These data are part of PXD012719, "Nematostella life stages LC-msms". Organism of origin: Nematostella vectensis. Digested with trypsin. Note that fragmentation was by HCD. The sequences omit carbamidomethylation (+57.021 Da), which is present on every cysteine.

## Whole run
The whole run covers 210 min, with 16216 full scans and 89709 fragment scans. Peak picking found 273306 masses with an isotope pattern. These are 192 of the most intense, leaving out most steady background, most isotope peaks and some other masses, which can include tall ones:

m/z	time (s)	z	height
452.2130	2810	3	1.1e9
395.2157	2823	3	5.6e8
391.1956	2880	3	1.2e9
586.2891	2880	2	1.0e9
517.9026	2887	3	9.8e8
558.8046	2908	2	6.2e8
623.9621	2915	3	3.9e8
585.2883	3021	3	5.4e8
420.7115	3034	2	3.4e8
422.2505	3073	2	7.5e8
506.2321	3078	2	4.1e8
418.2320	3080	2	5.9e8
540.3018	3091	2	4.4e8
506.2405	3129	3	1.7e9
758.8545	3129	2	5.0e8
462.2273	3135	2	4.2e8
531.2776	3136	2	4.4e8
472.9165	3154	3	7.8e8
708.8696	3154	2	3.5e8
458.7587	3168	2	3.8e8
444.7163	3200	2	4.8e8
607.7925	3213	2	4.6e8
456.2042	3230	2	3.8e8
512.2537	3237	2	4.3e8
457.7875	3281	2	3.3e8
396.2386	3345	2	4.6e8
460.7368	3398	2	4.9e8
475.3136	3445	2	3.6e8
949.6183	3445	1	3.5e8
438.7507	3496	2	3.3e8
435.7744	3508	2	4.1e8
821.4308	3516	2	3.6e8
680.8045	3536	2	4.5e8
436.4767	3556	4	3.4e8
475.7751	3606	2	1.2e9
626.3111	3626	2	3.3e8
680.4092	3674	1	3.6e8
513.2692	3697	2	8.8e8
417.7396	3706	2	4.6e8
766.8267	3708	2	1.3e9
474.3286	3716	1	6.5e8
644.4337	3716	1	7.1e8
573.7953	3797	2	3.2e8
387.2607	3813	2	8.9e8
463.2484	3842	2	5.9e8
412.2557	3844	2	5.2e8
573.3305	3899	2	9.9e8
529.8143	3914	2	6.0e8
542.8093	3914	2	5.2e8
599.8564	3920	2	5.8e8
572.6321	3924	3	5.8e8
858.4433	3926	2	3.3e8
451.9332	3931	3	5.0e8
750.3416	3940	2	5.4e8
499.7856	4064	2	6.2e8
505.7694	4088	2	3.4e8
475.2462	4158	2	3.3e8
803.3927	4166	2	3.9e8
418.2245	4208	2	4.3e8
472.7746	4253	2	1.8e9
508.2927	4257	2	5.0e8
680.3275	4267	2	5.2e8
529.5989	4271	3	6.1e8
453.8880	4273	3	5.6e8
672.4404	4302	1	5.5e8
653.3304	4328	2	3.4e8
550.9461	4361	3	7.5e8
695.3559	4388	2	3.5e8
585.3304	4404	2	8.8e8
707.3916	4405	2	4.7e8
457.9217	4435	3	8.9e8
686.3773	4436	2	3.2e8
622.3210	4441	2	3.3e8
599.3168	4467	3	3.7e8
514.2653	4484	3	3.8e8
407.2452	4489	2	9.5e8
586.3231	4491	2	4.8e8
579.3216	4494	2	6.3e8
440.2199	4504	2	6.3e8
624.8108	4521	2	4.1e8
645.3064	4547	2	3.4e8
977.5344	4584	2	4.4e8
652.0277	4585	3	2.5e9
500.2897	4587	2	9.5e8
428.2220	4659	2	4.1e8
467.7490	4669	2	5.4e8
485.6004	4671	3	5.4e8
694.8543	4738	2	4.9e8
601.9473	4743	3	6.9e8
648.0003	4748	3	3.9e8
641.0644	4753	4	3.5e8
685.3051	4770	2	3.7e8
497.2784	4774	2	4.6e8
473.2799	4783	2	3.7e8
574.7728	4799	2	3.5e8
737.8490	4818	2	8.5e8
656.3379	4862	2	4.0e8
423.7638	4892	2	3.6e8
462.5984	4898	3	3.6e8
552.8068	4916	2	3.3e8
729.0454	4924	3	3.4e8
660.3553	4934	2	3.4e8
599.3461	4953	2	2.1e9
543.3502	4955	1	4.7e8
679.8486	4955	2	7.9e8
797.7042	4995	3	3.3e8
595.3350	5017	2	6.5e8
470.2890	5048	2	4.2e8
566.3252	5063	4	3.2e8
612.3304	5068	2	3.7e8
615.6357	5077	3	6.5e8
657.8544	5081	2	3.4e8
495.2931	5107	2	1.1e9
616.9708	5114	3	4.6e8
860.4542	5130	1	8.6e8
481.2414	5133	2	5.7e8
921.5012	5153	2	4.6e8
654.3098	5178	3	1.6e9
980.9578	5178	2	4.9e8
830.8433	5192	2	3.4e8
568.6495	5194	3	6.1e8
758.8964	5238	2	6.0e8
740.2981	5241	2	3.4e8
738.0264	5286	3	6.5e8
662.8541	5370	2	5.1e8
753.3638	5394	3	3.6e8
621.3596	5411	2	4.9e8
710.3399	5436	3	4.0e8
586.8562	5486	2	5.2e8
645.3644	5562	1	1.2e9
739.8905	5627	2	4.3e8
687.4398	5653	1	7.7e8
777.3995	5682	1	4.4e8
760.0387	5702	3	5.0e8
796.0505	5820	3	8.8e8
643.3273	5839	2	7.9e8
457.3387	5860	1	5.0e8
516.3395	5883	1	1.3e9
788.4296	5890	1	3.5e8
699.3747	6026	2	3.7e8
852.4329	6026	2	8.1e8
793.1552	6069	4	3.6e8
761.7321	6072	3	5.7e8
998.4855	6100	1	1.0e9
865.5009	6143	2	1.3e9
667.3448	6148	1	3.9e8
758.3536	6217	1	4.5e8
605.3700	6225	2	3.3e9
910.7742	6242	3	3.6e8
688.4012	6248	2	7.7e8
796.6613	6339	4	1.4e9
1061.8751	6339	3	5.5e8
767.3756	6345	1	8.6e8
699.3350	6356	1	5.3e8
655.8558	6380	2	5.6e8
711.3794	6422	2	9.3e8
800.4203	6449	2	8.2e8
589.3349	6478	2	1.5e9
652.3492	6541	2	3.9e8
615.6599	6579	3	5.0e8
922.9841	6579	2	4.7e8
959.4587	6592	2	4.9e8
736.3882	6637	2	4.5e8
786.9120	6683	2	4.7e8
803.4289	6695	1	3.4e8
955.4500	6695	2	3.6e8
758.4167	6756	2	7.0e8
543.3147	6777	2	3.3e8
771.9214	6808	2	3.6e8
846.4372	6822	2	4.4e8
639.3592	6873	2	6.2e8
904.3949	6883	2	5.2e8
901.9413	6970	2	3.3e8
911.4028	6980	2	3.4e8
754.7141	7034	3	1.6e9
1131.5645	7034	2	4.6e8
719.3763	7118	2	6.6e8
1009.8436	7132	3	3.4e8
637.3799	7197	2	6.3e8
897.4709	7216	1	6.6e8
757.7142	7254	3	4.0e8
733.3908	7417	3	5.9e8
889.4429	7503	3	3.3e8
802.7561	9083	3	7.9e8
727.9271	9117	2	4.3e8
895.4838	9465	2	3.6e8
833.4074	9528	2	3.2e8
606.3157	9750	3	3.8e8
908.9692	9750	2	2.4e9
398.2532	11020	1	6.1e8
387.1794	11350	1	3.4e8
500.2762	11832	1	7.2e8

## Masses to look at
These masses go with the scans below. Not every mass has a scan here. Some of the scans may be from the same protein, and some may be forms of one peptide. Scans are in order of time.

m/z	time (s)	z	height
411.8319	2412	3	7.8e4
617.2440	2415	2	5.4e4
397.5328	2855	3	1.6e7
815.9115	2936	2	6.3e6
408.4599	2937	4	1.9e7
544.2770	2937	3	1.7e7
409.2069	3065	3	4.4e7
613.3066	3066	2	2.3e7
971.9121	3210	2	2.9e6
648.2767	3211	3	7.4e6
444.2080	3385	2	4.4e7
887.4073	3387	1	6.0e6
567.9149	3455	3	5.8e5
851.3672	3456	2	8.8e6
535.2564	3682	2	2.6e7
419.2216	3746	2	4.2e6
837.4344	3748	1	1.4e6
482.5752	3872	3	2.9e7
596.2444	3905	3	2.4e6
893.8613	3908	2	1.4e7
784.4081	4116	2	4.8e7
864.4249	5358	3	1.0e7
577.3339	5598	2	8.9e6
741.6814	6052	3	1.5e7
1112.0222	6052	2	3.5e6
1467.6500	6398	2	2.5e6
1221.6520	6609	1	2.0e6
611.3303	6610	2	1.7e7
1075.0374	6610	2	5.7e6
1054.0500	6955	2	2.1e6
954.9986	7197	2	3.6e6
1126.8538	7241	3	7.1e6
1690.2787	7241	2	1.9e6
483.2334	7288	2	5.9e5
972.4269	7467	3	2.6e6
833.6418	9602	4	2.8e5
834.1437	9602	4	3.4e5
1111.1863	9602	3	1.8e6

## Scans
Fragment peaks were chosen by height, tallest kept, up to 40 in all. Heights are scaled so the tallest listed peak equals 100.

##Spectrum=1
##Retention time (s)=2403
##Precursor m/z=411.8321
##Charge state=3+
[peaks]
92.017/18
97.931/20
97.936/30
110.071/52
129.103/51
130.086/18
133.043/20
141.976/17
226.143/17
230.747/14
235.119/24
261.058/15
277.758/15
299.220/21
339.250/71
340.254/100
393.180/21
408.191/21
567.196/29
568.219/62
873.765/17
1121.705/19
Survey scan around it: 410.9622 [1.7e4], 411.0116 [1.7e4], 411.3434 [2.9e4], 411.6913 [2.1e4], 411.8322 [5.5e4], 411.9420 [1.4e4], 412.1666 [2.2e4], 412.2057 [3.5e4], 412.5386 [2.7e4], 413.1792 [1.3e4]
Peak identities:
408.191  y3+
568.219  y4+
235.119  b2+
567.196  b5+
129.103  y1-H2O+
130.086  y1-NH3+
110.071  immonium H
133.043  immonium C(cam)
Ranking:
* HPGCDVCTCK	0.90
From: VWFC domain-containing protein (NEMVEDRAFT_v1g203613, A7RXH8)

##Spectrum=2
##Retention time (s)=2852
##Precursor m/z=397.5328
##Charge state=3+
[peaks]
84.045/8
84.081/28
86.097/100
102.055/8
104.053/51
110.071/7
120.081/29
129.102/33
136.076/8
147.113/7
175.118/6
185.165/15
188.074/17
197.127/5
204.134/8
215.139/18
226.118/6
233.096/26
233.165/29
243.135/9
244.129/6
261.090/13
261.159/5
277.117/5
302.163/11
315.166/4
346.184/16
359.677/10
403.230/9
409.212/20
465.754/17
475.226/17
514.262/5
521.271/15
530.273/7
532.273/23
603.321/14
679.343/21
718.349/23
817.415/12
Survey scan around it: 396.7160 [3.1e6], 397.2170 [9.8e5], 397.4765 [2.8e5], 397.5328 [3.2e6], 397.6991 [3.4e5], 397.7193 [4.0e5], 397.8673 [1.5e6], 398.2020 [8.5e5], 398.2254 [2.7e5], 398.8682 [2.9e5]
Peak identities:
175.118  y1+
346.184  y3+
475.226  y4+
603.321  y5+
302.163  y5++
718.349  y6+
359.677  y6++
817.415  y7+
409.212  y7++
465.754  y8++
530.273  y9++
261.090  b2+
521.271  y9-H2O++
233.096  a2+
215.139  int EI-CO
243.135  int EI
244.129  int DK
315.166  int KEG
84.045  immonium E-H2O
84.081  immonium K-NH3
86.097  immonium L/I
102.055  immonium E
104.053  immonium M
Ranking:
* MEIVDKEGNR	0.99
From: VWFC domain-containing protein (NEMVEDRAFT_v1g203613, A7RXH8)

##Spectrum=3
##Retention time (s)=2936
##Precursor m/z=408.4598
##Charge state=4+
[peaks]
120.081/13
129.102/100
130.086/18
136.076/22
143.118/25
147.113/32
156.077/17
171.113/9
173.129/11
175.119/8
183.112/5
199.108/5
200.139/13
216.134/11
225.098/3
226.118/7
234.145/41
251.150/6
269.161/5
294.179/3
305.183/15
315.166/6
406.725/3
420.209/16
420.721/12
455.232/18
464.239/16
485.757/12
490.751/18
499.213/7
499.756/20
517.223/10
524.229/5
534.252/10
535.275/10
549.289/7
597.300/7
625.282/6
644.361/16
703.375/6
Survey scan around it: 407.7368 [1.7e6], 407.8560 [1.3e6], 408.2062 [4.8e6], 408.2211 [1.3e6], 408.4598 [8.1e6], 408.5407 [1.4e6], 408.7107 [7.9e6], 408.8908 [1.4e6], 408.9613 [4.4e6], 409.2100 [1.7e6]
Peak identities:
147.113  y1+
234.145  y2+
305.183  y3+
420.209  y4+
534.252  y5+
200.139  b2+
315.166  b3+
703.375  b6+
420.721  b7++
464.239  b8++
499.756  b9++
549.289  b10++
129.102  y1-H2O+
130.086  y1-NH3+
216.134  y2-H2O+
517.223  y5-NH3+
183.112  b2-NH3+
455.232  b8-H2O++
490.751  b9-H2O++
143.118  int AV-CO
171.113  int AV
225.098  int HS
251.150  int IH
120.081  immonium F
Ranking:
* AKDFQIHSAVNDASK	0.99
From: Voltage-dependent anion-selective channel protein 2 (NEMVEDRAFT_v1g194326, A7SWS9)

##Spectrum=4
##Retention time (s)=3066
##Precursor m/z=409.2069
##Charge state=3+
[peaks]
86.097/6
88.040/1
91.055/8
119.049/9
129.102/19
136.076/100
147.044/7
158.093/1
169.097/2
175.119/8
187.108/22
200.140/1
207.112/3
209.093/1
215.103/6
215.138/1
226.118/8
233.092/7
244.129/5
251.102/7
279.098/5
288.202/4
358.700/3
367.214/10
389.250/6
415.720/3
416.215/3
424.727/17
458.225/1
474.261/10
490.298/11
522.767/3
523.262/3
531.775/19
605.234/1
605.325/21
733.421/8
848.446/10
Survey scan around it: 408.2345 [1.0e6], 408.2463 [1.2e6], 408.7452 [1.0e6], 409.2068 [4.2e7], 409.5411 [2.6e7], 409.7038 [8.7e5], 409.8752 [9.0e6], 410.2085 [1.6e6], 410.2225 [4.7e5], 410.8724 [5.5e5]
Peak identities:
175.119  y1+
288.202  y2+
389.250  y3+
490.298  y4+
605.325  y5+
733.421  y6+
367.214  y6++
848.446  y7+
424.727  y7++
474.261  y8++
531.775  y9++
279.098  b2+
158.093  y1-NH3+
358.700  y6-NH3++
415.720  y7-H2O++
416.215  y7-NH3++
522.767  y9-H2O++
523.262  y9-NH3++
251.102  a2+
187.108  int DV-CO
215.103  int DV
215.138  int TL
244.129  int DK
458.225  int DVDK
86.097  immonium L/I
88.040  immonium D
136.076  immonium Y
Ranking:
* YDVDKDTTLR	0.99
From: Voltage-dependent anion-selective channel protein 2 (NEMVEDRAFT_v1g194326, A7SWS9)

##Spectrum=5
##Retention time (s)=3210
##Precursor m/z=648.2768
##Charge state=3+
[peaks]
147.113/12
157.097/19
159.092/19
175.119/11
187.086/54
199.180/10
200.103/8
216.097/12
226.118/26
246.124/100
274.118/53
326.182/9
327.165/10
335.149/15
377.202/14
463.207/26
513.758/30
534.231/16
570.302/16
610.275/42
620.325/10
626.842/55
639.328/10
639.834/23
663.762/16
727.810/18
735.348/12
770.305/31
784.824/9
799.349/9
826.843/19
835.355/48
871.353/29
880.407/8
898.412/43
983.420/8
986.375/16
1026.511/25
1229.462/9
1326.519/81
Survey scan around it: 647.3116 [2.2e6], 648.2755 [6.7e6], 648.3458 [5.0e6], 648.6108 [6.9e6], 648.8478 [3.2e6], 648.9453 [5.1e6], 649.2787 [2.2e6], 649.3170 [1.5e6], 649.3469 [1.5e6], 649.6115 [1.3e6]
Peak identities:
175.119  y1+
335.149  y2+
463.207  y3+
610.275  y4+
770.305  y5+
871.353  y6+
986.375  y7+
1229.462  y9+
1326.519  y10+
663.762  y10++
727.810  y11++
784.824  y12++
835.355  y13++
274.118  b2+
826.843  y13-NH3++
246.124  a2+
216.097  int TN
159.092  immonium W
Ranking:
* SWTNKPNEDTCFQCR	0.99
From: VWFC domain-containing protein (NEMVEDRAFT_v1g203613, A7RXH8)

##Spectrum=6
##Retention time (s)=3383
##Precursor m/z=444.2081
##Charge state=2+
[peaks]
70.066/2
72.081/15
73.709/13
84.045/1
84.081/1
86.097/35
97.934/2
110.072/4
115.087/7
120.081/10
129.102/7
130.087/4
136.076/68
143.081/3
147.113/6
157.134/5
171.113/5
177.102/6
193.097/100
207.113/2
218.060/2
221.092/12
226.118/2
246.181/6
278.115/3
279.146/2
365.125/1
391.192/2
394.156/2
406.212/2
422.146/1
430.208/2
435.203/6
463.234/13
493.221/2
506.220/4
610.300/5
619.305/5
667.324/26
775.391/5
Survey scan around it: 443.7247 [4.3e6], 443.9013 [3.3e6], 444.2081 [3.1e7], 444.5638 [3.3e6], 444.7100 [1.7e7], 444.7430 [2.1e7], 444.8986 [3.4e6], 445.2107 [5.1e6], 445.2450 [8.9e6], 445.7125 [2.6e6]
Peak identities:
147.113  y1+
246.181  y2+
406.212  y3+
463.234  y4+
610.300  y5+
667.324  y6+
221.092  b2+
278.115  b3+
129.102  y1-H2O+
130.087  y1-NH3+
193.097  a2+
435.203  precursor-H2O++
218.060  int GC
365.125  int FGC
72.081  immonium V
84.081  immonium K-NH3
120.081  immonium F
136.076  immonium Y
Ranking:
* GYGFGCVK	0.99
From: Voltage-dependent anion-selective channel protein 2 (NEMVEDRAFT_v1g194326, A7SWS9)
Probably co-isolated: IGVLDESR (2+), giving b2+ 171.113, y3+ 391.192, y4+ 506.220, y5+ 619.305, y7+ 775.391

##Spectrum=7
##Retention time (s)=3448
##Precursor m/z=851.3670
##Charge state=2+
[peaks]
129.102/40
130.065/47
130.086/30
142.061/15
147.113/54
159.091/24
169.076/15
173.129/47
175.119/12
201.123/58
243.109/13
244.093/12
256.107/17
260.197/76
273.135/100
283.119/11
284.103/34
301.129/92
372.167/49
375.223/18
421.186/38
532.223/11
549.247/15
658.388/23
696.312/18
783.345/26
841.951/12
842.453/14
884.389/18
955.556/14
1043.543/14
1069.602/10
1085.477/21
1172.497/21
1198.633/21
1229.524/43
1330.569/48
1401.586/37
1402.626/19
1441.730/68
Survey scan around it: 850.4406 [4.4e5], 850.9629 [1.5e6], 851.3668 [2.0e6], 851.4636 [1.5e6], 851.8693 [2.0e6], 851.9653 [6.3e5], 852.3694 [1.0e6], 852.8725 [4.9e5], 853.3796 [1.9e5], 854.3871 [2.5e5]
Peak identities:
147.113  y1+
421.186  y4+
549.247  y5+
696.312  y6+
783.345  y7+
884.389  y8+
1085.477  y10+
1172.497  y11+
1229.524  y12+
1330.569  y13+
301.129  b2+
372.167  b3+
129.102  y1-H2O+
130.086  y1-NH3+
532.223  y5-NH3+
283.119  b2-H2O+
284.103  b2-NH3+
273.135  a2+
243.109  int QGG
159.091  immonium W
Ranking:
* NWATGSSNTSFQGGCK	0.99
From: Voltage-dependent anion-selective channel protein 2 (NEMVEDRAFT_v1g194326, A7SWS9)

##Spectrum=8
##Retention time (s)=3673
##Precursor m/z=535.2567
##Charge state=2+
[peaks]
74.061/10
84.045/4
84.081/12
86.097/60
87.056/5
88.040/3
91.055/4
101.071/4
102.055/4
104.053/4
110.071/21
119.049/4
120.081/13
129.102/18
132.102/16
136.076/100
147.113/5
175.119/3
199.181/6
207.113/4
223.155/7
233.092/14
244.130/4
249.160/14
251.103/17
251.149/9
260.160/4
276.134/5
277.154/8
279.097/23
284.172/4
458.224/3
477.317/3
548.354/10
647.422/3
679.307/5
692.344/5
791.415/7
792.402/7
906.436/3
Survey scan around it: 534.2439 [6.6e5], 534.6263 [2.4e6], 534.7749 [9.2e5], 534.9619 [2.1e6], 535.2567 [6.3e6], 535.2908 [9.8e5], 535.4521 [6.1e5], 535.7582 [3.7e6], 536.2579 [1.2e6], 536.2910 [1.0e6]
Compared with scan 4, the neutral mass is about 156.10 Da lighter. Recurring here: scan 4's b2+. Moved by the same mass: that scan's y2+ to 132.102 (y1+ here), y7+ to 692.344 (y6+ here).
Peak identities:
132.102  y1+
692.344  y6+
791.415  y7+
906.436  y8+
279.097  b2+
251.103  a2+
244.130  int DK
458.224  int DVDK
74.061  immonium T
84.081  immonium K-NH3
86.097  immonium L/I
88.040  immonium D
136.076  immonium Y
Ranking:
* YDVDKDTTL	0.70
From: Voltage-dependent anion-selective channel protein 2 (NEMVEDRAFT_v1g194326, A7SWS9), if the peptide is right

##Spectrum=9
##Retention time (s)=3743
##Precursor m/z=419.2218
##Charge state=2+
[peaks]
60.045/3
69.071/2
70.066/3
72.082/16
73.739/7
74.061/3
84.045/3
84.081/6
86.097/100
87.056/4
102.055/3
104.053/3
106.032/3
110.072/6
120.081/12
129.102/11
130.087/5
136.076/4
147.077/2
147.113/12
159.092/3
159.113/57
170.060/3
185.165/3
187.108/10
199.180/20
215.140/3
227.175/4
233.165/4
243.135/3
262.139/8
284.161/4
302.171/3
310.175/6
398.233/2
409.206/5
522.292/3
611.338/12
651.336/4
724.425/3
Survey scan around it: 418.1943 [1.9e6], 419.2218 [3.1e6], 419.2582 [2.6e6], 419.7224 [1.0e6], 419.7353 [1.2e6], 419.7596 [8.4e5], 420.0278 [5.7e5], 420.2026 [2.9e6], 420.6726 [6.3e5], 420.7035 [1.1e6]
Peak identities:
147.113  y1+
262.139  y2+
409.206  y3+
522.292  y4+
651.336  y5+
187.108  b2+
129.102  y1-H2O+
130.087  y1-NH3+
60.045  a1+
159.113  a2+
215.140  int EL-CO
243.135  int EL
72.082  immonium V
84.045  immonium E-H2O
84.081  immonium K-NH3
86.097  immonium L/I
102.055  immonium E
120.081  immonium F
Ranking:
* SVELFDK	0.99
From: Mitochondrial import receptor subunit TOM70 (NEMVEDRAFT_v1g234457, A7RTM1)

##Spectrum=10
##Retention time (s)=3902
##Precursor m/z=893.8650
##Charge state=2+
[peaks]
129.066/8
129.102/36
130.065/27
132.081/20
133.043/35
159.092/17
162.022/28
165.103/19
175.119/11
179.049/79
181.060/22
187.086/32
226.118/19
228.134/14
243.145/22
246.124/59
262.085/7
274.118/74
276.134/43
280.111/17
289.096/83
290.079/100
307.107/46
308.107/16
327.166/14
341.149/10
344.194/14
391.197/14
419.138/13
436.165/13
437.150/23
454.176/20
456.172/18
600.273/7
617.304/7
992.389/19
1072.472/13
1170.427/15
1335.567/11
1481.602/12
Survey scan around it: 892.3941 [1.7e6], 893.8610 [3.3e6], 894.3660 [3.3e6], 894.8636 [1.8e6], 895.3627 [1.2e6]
Against scan 5, this peptide measures about 156.09 Da lighter. Recurring here: scan 5's b2+. Shifted by that mass: that scan's y3+ to 307.107 (y2+ here), y4+ to 454.176 (y3+ here), y10+ to 1170.427 (y9+ here).
Peak identities:
179.049  y1+
307.107  y2+
454.176  y3+
1170.427  y9+
274.118  b2+
617.304  b5+
1072.472  b9+
289.096  y2-H2O+
290.079  y2-NH3+
436.165  y3-H2O+
437.150  y3-NH3+
600.273  b5-NH3+
246.124  a2+
243.145  int NK
262.085  int TC
276.134  int FQ
280.111  int CF-CO
308.107  int CF
341.149  int PNE
344.194  int TNK
456.172  int PNED
133.043  immonium C(cam)
159.092  immonium W
Ranking:
* SWTNKPNEDTCFQC	0.90
From: VWFC domain-containing protein (NEMVEDRAFT_v1g203613, A7RXH8)

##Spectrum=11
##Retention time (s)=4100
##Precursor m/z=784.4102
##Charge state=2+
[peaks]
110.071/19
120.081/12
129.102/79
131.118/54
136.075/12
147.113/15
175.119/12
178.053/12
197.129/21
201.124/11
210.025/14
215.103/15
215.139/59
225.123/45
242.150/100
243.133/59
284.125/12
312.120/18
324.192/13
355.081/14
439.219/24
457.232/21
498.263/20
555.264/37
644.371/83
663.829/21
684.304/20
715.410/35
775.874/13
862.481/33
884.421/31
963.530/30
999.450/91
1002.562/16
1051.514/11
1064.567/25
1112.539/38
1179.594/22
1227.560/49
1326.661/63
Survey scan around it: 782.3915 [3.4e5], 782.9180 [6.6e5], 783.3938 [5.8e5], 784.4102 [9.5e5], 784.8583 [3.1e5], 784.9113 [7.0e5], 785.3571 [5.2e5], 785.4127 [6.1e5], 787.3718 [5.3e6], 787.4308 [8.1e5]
Peak identities:
147.113  y1+
644.371  y6+
715.410  y7+
862.481  y8+
963.530  y9+
1064.567  y10+
1179.594  y11+
1326.661  y12+
663.829  y12++
242.150  b2+
129.102  y1-H2O+
225.123  b2-NH3+
498.263  int PNTGK
120.081  immonium F
Ranking:
* LQFDTTFAPNTGKK	0.99
From: Voltage-dependent anion-selective channel protein 2 (NEMVEDRAFT_v1g194326, A7SWS9)

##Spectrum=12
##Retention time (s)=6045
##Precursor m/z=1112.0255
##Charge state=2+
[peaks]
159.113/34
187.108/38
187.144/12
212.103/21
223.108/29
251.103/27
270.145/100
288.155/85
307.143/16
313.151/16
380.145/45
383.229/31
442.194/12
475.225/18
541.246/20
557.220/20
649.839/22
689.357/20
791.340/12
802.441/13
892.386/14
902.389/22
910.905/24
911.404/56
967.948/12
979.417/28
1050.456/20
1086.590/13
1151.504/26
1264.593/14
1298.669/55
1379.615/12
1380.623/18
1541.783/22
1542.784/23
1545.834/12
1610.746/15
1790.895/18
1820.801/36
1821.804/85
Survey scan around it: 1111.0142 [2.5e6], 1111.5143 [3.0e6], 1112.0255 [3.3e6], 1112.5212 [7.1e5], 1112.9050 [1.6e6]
Peak identities: nothing assigned
Ranking:
* EAIDDLTQVIDMDDDKASTK	0.60
From: Mitochondrial import receptor subunit TOM70 (NEMVEDRAFT_v1g234457, A7RTM1), if the peptide is right

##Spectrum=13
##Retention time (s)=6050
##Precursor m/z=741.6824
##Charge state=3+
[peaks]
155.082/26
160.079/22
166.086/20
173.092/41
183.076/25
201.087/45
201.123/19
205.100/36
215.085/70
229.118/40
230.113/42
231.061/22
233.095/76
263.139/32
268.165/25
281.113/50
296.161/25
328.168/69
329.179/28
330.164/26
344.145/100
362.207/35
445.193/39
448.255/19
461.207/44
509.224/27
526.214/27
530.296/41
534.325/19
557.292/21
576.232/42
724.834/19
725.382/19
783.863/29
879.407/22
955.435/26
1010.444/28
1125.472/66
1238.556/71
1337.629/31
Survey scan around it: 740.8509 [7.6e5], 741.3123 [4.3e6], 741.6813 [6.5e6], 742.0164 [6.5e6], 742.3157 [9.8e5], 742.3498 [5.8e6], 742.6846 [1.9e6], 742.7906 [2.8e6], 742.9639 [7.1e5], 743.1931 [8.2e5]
Peak identities:
534.325  y5+
879.407  y8+
1010.444  y9+
1125.472  y10+
1238.556  y11+
1337.629  y12+
783.863  y14++
955.435  y17++
201.087  b2+
724.834  y13-NH3++
183.076  b2-H2O+
296.161  b3-H2O+
526.214  b5-H2O+
173.092  a2+
329.179  int TQV
330.164  int DLT
344.145  int IDD
445.193  int DDLT
Ranking:
* EAIDDLTQVIDMDDDKASTK	0.90
From: Mitochondrial import receptor subunit TOM70 (NEMVEDRAFT_v1g234457, A7RTM1)

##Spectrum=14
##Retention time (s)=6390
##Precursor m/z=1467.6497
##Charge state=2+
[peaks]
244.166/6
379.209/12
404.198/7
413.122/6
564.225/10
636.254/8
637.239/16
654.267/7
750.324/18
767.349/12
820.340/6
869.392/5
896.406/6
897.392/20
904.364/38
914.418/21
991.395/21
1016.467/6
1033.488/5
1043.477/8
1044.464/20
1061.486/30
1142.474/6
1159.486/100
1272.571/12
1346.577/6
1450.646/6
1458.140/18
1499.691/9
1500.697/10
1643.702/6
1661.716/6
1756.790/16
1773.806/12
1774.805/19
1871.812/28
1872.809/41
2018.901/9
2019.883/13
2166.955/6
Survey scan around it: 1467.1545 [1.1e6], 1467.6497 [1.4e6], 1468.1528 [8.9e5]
Peak identities:
244.166  y2+
404.198  y3+
564.225  y4+
904.364  y7+
991.395  y8+
1159.486  y10+
1272.571  y11+
1500.697  y13+
1872.809  y16+
2019.883  y17+
2166.955  y18+
1346.577  y22++
379.209  b3+
654.267  b5+
767.349  b6+
914.418  b7+
1061.486  b8+
1661.716  b13+
1774.805  b14+
1871.812  b15+
1142.474  y10-NH3+
636.254  b5-H2O+
637.239  b5-NH3+
750.324  b6-NH3+
896.406  b7-H2O+
897.392  b7-NH3+
1043.477  b8-H2O+
1044.464  b8-NH3+
1643.702  b13-H2O+
1756.790  b14-H2O+
1033.488  a8+
1458.140  precursor-H2O++
413.122  int HCD
Ranking:
* QIHCDLFFPCDN[Deamidated]LLPASPNECCPK at M+1	0.65
* QIHCDLFFPCDNLLPASPNECCPK at M+2	0.25
From: VWFC domain-containing protein (NEMVEDRAFT_v1g203613, A7RXH8)

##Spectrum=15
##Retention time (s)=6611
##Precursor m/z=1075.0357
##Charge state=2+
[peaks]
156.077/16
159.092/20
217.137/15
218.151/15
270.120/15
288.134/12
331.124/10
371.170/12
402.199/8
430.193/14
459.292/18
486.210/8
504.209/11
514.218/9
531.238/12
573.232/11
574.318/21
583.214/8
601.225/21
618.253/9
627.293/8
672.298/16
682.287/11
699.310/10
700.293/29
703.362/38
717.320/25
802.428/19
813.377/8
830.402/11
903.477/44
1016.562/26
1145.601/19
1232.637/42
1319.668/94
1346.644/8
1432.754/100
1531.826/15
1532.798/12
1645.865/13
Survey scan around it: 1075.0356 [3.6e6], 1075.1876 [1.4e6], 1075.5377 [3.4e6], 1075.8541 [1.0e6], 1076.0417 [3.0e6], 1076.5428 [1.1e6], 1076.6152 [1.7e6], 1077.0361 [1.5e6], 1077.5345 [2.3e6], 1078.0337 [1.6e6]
Peak identities:
218.151  y2+
459.292  y4+
574.318  y5+
703.362  y6+
802.428  y7+
903.477  y8+
1016.562  y9+
1145.601  y10+
1232.637  y11+
1319.668  y12+
1432.754  y13+
1531.826  y14+
1645.865  y15+
288.134  b2+
504.209  b4+
618.253  b5+
717.320  b6+
830.402  b7+
270.120  b2-H2O+
371.170  b3-H2O+
601.225  b5-NH3+
699.310  b6-H2O+
700.293  b6-NH3+
813.377  b7-NH3+
331.124  int TDN
430.193  int TDNV
159.092  immonium W
Ranking:
* WTTDNVLSSEITVEDQIAK	0.99
From: Voltage-dependent anion-selective channel protein 2 (NEMVEDRAFT_v1g194326, A7SWS9)

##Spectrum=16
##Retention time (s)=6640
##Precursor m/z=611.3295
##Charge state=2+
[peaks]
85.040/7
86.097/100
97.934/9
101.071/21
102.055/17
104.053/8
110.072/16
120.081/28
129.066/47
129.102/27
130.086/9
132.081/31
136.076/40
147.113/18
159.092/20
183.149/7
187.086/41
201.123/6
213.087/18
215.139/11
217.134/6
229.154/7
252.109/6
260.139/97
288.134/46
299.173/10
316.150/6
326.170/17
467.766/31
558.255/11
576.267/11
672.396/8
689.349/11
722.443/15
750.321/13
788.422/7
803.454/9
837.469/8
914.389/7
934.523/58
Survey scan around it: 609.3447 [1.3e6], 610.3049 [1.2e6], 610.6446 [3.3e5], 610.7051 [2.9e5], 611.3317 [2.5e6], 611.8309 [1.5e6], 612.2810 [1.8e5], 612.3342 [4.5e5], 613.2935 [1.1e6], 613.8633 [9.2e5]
Peak identities:
147.113  y1+
722.443  y6+
837.469  y7+
934.523  y8+
467.766  y8++
288.134  b2+
129.102  y1-H2O+
130.086  y1-NH3+
229.154  y2-NH3+
260.139  a2+
201.123  int LS
213.087  int PD
316.150  int DLS
326.170  int PDL
576.267  int PDLSY
689.349  int PDLSYI
86.097  immonium L/I
136.076  immonium Y
159.092  immonium W
Ranking:
* TWPDLSYIVK	0.90
From: VWFC domain-containing protein (NEMVEDRAFT_v1g203613, A7RXH8)

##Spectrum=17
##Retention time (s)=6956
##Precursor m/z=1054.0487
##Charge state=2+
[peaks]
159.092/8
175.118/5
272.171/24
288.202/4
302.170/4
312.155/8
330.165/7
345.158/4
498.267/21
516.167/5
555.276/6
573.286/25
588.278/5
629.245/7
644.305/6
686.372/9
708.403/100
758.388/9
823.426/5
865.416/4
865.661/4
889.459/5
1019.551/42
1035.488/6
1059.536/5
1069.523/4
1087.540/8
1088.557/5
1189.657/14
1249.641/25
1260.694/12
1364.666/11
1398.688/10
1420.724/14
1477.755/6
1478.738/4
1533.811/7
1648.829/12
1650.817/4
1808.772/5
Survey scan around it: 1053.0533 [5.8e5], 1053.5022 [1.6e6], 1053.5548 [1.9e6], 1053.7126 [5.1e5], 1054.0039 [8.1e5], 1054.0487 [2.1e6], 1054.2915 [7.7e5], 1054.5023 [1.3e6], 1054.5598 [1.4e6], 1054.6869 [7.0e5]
Peak identities:
175.118  y1+
272.171  y2+
498.267  y4+
708.403  y6+
823.426  y7+
1019.551  y9+
1189.657  y11+
1260.694  y12+
1420.724  y13+
1533.811  y14+
1648.829  y15+
1478.738  b14-H2O+
312.155  int PVD
345.158  int LCA
Ranking:
* [Carbamyl]-SSLKDLCAGLPVDPIPEPR	0.80
From: Urocanate hydratase (NEMVEDRAFT_v1g239590, A7RNH9), if the peptide is right

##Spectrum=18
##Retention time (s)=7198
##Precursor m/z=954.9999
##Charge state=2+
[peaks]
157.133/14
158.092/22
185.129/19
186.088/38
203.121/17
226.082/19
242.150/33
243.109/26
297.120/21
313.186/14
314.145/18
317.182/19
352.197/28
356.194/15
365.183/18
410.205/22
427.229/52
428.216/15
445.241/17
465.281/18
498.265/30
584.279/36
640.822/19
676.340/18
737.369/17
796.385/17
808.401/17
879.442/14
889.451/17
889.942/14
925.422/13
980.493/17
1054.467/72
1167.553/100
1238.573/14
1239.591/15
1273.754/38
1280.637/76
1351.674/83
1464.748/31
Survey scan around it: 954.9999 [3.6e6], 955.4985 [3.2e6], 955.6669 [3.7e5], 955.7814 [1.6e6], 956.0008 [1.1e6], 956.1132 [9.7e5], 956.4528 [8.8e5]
Peak identities:
317.182  y3+
445.241  y4+
352.197  b3+
465.281  b4+
796.385  b7+
925.422  b8+
1054.467  b9+
1167.553  b10+
584.279  b10++
1280.637  b11+
640.822  b11++
1351.674  b12+
676.340  b12++
1464.748  b13+
889.451  b16++
185.129  y2-H2O+
427.229  y4-H2O+
428.216  y4-NH3+
889.942  y16-NH3++
158.092  int NA-CO
186.088  int NA
242.150  int LQ
243.109  int QN
313.186  int ALQ
314.145  int QNA
356.194  int LQN
Ranking:
* LTHLSEDEELLALQNAL	0.99
From: Urocanate hydratase (NEMVEDRAFT_v1g239590, A7RNH9)

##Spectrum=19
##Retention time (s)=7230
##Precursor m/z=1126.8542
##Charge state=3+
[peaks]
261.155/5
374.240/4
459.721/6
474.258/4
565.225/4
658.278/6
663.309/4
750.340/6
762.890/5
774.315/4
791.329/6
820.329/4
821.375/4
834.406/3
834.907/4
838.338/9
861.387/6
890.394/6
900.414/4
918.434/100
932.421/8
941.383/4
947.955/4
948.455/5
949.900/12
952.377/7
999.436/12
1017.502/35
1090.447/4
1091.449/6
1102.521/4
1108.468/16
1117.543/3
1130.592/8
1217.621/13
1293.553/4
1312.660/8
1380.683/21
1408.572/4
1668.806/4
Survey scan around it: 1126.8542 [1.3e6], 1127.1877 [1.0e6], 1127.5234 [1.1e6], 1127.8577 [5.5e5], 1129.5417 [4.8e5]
Peak identities:
261.155  y3+
374.240  y4+
663.309  y6+
750.340  y7+
821.375  y8+
918.434  y9+
459.721  y9++
1017.502  y10+
1130.592  y11+
1217.621  y12+
1380.683  y13+
565.225  b6+
838.338  b8+
952.377  b9+
1108.468  b11+
1293.553  b13+
1408.572  b14+
900.414  y9-H2O+
820.329  b8-H2O+
1091.449  b11-NH3+
Ranking:
* YGASGECINGVGQDFTNQVYSIVPASCELGGK at M+1	0.99
From: VWFC domain-containing protein (NEMVEDRAFT_v1g203613, A7RXH8)

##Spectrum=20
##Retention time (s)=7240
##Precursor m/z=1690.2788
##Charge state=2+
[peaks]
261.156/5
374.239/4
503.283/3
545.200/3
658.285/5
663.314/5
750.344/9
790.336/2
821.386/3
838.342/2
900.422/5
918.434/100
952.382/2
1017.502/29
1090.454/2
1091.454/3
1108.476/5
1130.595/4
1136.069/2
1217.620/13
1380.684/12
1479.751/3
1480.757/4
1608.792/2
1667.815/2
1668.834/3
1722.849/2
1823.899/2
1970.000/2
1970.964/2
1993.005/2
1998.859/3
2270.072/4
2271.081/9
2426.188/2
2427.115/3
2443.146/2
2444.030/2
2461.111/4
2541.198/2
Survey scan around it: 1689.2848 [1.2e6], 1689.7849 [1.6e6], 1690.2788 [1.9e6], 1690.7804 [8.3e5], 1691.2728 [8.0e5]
Peak identities:
261.156  y3+
374.239  y4+
503.283  y5+
663.314  y6+
750.344  y7+
821.386  y8+
918.434  y9+
1017.502  y10+
1130.595  y11+
1217.620  y12+
1380.684  y13+
1479.751  y14+
1608.792  y15+
1722.849  y16+
1823.899  y17+
1970.964  y18+
2271.081  y21+
2427.115  y23+
2541.198  y24+
838.342  b8+
952.382  b9+
1108.476  b11+
1998.859  b19+
2461.111  b23+
900.422  y9-H2O+
1090.454  b11-H2O+
1091.454  b11-NH3+
545.200  int PASCE
658.285  int PASCEL
1480.757  y14+ M+1
Ranking:
* YGASGECINGVGQDFTNQ[Deamidated]VYSIVPASCELGGK at M+1	0.70
* YGASGECINGVGQDFTN[Deamidated]QVYSIVPASCELGGK at M+1	0.15
From: VWFC domain-containing protein (NEMVEDRAFT_v1g203613, A7RXH8)

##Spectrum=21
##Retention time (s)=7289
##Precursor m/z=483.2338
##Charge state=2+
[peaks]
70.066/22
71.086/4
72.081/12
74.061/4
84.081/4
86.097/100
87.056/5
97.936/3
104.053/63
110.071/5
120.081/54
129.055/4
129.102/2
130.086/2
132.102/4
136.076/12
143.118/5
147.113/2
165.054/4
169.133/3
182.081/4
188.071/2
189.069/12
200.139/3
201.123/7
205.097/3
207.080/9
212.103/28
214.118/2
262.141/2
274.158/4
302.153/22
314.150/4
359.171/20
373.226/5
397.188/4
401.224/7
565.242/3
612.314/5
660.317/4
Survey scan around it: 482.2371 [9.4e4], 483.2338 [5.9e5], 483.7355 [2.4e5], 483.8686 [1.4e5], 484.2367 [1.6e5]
Peak identities:
207.080  y2+
565.242  y5+
189.069  b2+
302.153  b3+
401.224  b4+
612.314  b6+
274.158  a3+
373.226  a4+
212.103  int PN
359.171  int PNF
70.066  immonium P
72.081  immonium V
86.097  immonium L/I
87.056  immonium N
104.053  immonium M
120.081  immonium F
Ranking:
* MGIVPNFMG	0.99
From: Mitochondrial import receptor subunit TOM70 (NEMVEDRAFT_v1g234457, A7RTM1)

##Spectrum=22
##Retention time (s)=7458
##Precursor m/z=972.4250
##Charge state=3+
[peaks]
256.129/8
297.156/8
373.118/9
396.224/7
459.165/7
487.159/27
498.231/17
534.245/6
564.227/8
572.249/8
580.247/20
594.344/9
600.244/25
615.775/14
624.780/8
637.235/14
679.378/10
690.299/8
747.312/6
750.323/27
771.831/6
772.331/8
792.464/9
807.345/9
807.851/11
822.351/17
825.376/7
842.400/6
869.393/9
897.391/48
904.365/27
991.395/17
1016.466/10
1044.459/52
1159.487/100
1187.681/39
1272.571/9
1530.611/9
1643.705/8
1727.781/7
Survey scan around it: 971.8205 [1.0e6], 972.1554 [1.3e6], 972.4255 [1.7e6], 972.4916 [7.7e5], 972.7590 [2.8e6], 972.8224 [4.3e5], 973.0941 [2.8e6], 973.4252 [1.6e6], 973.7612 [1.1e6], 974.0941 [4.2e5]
Peak identities:
564.227  y4+
904.365  y7+
991.395  y8+
1159.487  y10+
580.247  y10++
1272.571  y11+
637.235  b5+
750.323  b6+
897.391  b7+
1044.459  b8+
1530.611  b12+
1643.705  b13+
822.351  b13++
869.393  a7+
1016.466  a8+
256.129  int PAS
373.118  int PCD
487.159  int PCDN
600.244  int PCDNL
Ranking:
* [Gln->pyro-Glu]-QIHCDLFFPCDNLLPASPNECCPK	0.90
From: VWFC domain-containing protein (NEMVEDRAFT_v1g203613, A7RXH8)

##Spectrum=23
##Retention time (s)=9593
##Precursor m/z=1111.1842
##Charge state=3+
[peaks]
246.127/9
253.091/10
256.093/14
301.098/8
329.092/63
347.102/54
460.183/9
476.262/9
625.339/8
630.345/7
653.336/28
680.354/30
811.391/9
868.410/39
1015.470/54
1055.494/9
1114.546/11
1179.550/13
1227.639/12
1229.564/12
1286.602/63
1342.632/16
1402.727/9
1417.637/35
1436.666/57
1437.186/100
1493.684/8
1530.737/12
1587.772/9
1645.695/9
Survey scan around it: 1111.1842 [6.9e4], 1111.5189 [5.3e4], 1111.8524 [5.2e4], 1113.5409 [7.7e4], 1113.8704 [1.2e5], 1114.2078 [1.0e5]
Peak identities:
476.262  y4+
680.354  y6+
811.391  y7+
868.410  y8+
1015.470  y9+
1114.546  y10+
1229.564  y11+
1286.602  y12+
1417.637  y13+
1530.737  y14+
1436.666  y26++
347.102  b3+
460.183  b4+
329.092  b3-H2O+
653.336  int PGTFIH
Ranking:
* EGCLPGTFIHPSYVQDIMGDVFGMGFGPFR	0.90
From: Urocanate hydratase (NEMVEDRAFT_v1g239590, A7RNH9)

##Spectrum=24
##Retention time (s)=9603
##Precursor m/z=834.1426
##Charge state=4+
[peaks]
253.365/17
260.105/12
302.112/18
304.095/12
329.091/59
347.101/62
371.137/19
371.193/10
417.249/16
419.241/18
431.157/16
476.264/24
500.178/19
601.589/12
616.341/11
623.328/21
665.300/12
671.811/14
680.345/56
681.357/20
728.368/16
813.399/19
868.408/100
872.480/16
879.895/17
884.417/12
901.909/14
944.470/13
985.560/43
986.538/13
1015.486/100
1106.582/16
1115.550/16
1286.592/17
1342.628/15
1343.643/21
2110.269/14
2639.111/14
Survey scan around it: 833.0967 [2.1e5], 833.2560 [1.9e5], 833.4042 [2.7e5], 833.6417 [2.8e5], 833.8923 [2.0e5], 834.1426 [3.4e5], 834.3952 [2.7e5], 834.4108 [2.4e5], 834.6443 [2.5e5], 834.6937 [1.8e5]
Peak identities:
419.241  y3+
476.264  y4+
623.328  y5+
680.345  y6+
868.408  y8+
1015.486  y9+
1286.592  y12+
347.101  b3+
329.091  b3-H2O+
304.095  int MGD
Ranking:
* EGCLPGTFIHPSYVQDIMGDVFGMGFGPFR at M+2	0.90
From: Urocanate hydratase (NEMVEDRAFT_v1g239590, A7RNH9)

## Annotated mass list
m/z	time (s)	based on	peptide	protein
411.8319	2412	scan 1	HPGCDVCTCK	VWFC domain-containing protein (A7RXH8)
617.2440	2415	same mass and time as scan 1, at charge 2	HPGCDVCTCK	VWFC domain-containing protein (A7RXH8)
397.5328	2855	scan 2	MEIVDKEGNR	VWFC domain-containing protein (A7RXH8)
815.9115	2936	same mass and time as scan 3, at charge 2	AKDFQIHSAVNDASK	Voltage-dependent anion-selective channel protein 2 (A7SWS9)
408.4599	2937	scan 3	AKDFQIHSAVNDASK	Voltage-dependent anion-selective channel protein 2 (A7SWS9)
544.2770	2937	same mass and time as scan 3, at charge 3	AKDFQIHSAVNDASK	Voltage-dependent anion-selective channel protein 2 (A7SWS9)
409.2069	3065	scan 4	YDVDKDTTLR	Voltage-dependent anion-selective channel protein 2 (A7SWS9)
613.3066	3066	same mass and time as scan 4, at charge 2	YDVDKDTTLR	Voltage-dependent anion-selective channel protein 2 (A7SWS9)
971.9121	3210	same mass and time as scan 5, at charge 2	SWTNKPNEDTCFQCR	VWFC domain-containing protein (A7RXH8)
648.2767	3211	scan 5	SWTNKPNEDTCFQCR	VWFC domain-containing protein (A7RXH8)
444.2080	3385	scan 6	GYGFGCVK	Voltage-dependent anion-selective channel protein 2 (A7SWS9)
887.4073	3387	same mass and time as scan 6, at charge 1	GYGFGCVK	Voltage-dependent anion-selective channel protein 2 (A7SWS9)
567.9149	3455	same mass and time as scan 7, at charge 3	NWATGSSNTSFQGGCK	Voltage-dependent anion-selective channel protein 2 (A7SWS9)
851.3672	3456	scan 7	NWATGSSNTSFQGGCK	Voltage-dependent anion-selective channel protein 2 (A7SWS9)
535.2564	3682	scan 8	YDVDKDTTL (uncertain)	Voltage-dependent anion-selective channel protein 2 (A7SWS9), if the peptide is right
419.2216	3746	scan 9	SVELFDK	Mitochondrial import receptor subunit TOM70 (A7RTM1)
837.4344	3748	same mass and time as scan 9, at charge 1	SVELFDK	Mitochondrial import receptor subunit TOM70 (A7RTM1)
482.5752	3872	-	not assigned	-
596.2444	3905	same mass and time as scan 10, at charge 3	SWTNKPNEDTCFQC	VWFC domain-containing protein (A7RXH8)
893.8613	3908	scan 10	SWTNKPNEDTCFQC	VWFC domain-containing protein (A7RXH8)
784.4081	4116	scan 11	LQFDTTFAPNTGKK	Voltage-dependent anion-selective channel protein 2 (A7SWS9)
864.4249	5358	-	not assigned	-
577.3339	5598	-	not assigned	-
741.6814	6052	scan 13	EAIDDLTQVIDMDDDKASTK	Mitochondrial import receptor subunit TOM70 (A7RTM1)
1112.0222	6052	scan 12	EAIDDLTQVIDMDDDKASTK (uncertain)	Mitochondrial import receptor subunit TOM70 (A7RTM1), if the peptide is right
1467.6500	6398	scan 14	QIHCDLFFPCDN[Deamidated]LLPASPNECCPK at M+1 (uncertain)	VWFC domain-containing protein (A7RXH8)
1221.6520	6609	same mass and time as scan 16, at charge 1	TWPDLSYIVK	VWFC domain-containing protein (A7RXH8)
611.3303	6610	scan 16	TWPDLSYIVK	VWFC domain-containing protein (A7RXH8)
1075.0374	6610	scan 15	WTTDNVLSSEITVEDQIAK	Voltage-dependent anion-selective channel protein 2 (A7SWS9)
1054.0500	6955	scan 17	[Carbamyl]-SSLKDLCAGLPVDPIPEPR (uncertain)	Urocanate hydratase (A7RNH9), if the peptide is right
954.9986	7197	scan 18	LTHLSEDEELLALQNAL	Urocanate hydratase (A7RNH9)
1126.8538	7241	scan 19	YGASGECINGVGQDFTNQVYSIVPASCELGGK at M+1	VWFC domain-containing protein (A7RXH8)
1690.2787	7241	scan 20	YGASGECINGVGQDFTNQ[Deamidated]VYSIVPASCELGGK at M+1 (uncertain)	VWFC domain-containing protein (A7RXH8)
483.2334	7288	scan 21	MGIVPNFMG	Mitochondrial import receptor subunit TOM70 (A7RTM1)
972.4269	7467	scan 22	[Gln->pyro-Glu]-QIHCDLFFPCDNLLPASPNECCPK	VWFC domain-containing protein (A7RXH8)
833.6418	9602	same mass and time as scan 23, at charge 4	EGCLPGTFIHPSYVQDIMGDVFGMGFGPFR	Urocanate hydratase (A7RNH9)
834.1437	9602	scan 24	EGCLPGTFIHPSYVQDIMGDVFGMGFGPFR at M+2	Urocanate hydratase (A7RNH9)
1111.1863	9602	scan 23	EGCLPGTFIHPSYVQDIMGDVFGMGFGPFR	Urocanate hydratase (A7RNH9)

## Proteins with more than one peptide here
- Scans 1, 2, 5, 10, 14, 16, 19, 20 and 22: 7 peptides of VWFC domain-containing protein (NEMVEDRAFT_v1g203613, A7RXH8). These scans cover residues 37-46, 78-87, 123-154, 173-182, 190-213 and 228-242 of its 393 residues.
- Scans 3, 4, 6, 7, 11 and 15: 6 peptides of Voltage-dependent anion-selective channel protein 2 (NEMVEDRAFT_v1g194326, A7SWS9). These scans cover residues 22-29, 76-94, 98-111, 176-190 and 210-235 of its 284 residues. Scan 8 may belong here too.
- Scans 9, 13 and 21: 3 peptides of Mitochondrial import receptor subunit TOM70 (NEMVEDRAFT_v1g234457, A7RTM1). These scans cover residues 301-320, 520-526 and 557-565 of its 565 residues. Scan 12 may belong here too.
- Scans 18, 23 and 24: 2 peptides of Urocanate hydratase (NEMVEDRAFT_v1g239590, A7RNH9). These scans cover residues 33-49 and 421-450 of its 676 residues. Scan 17 may belong here too.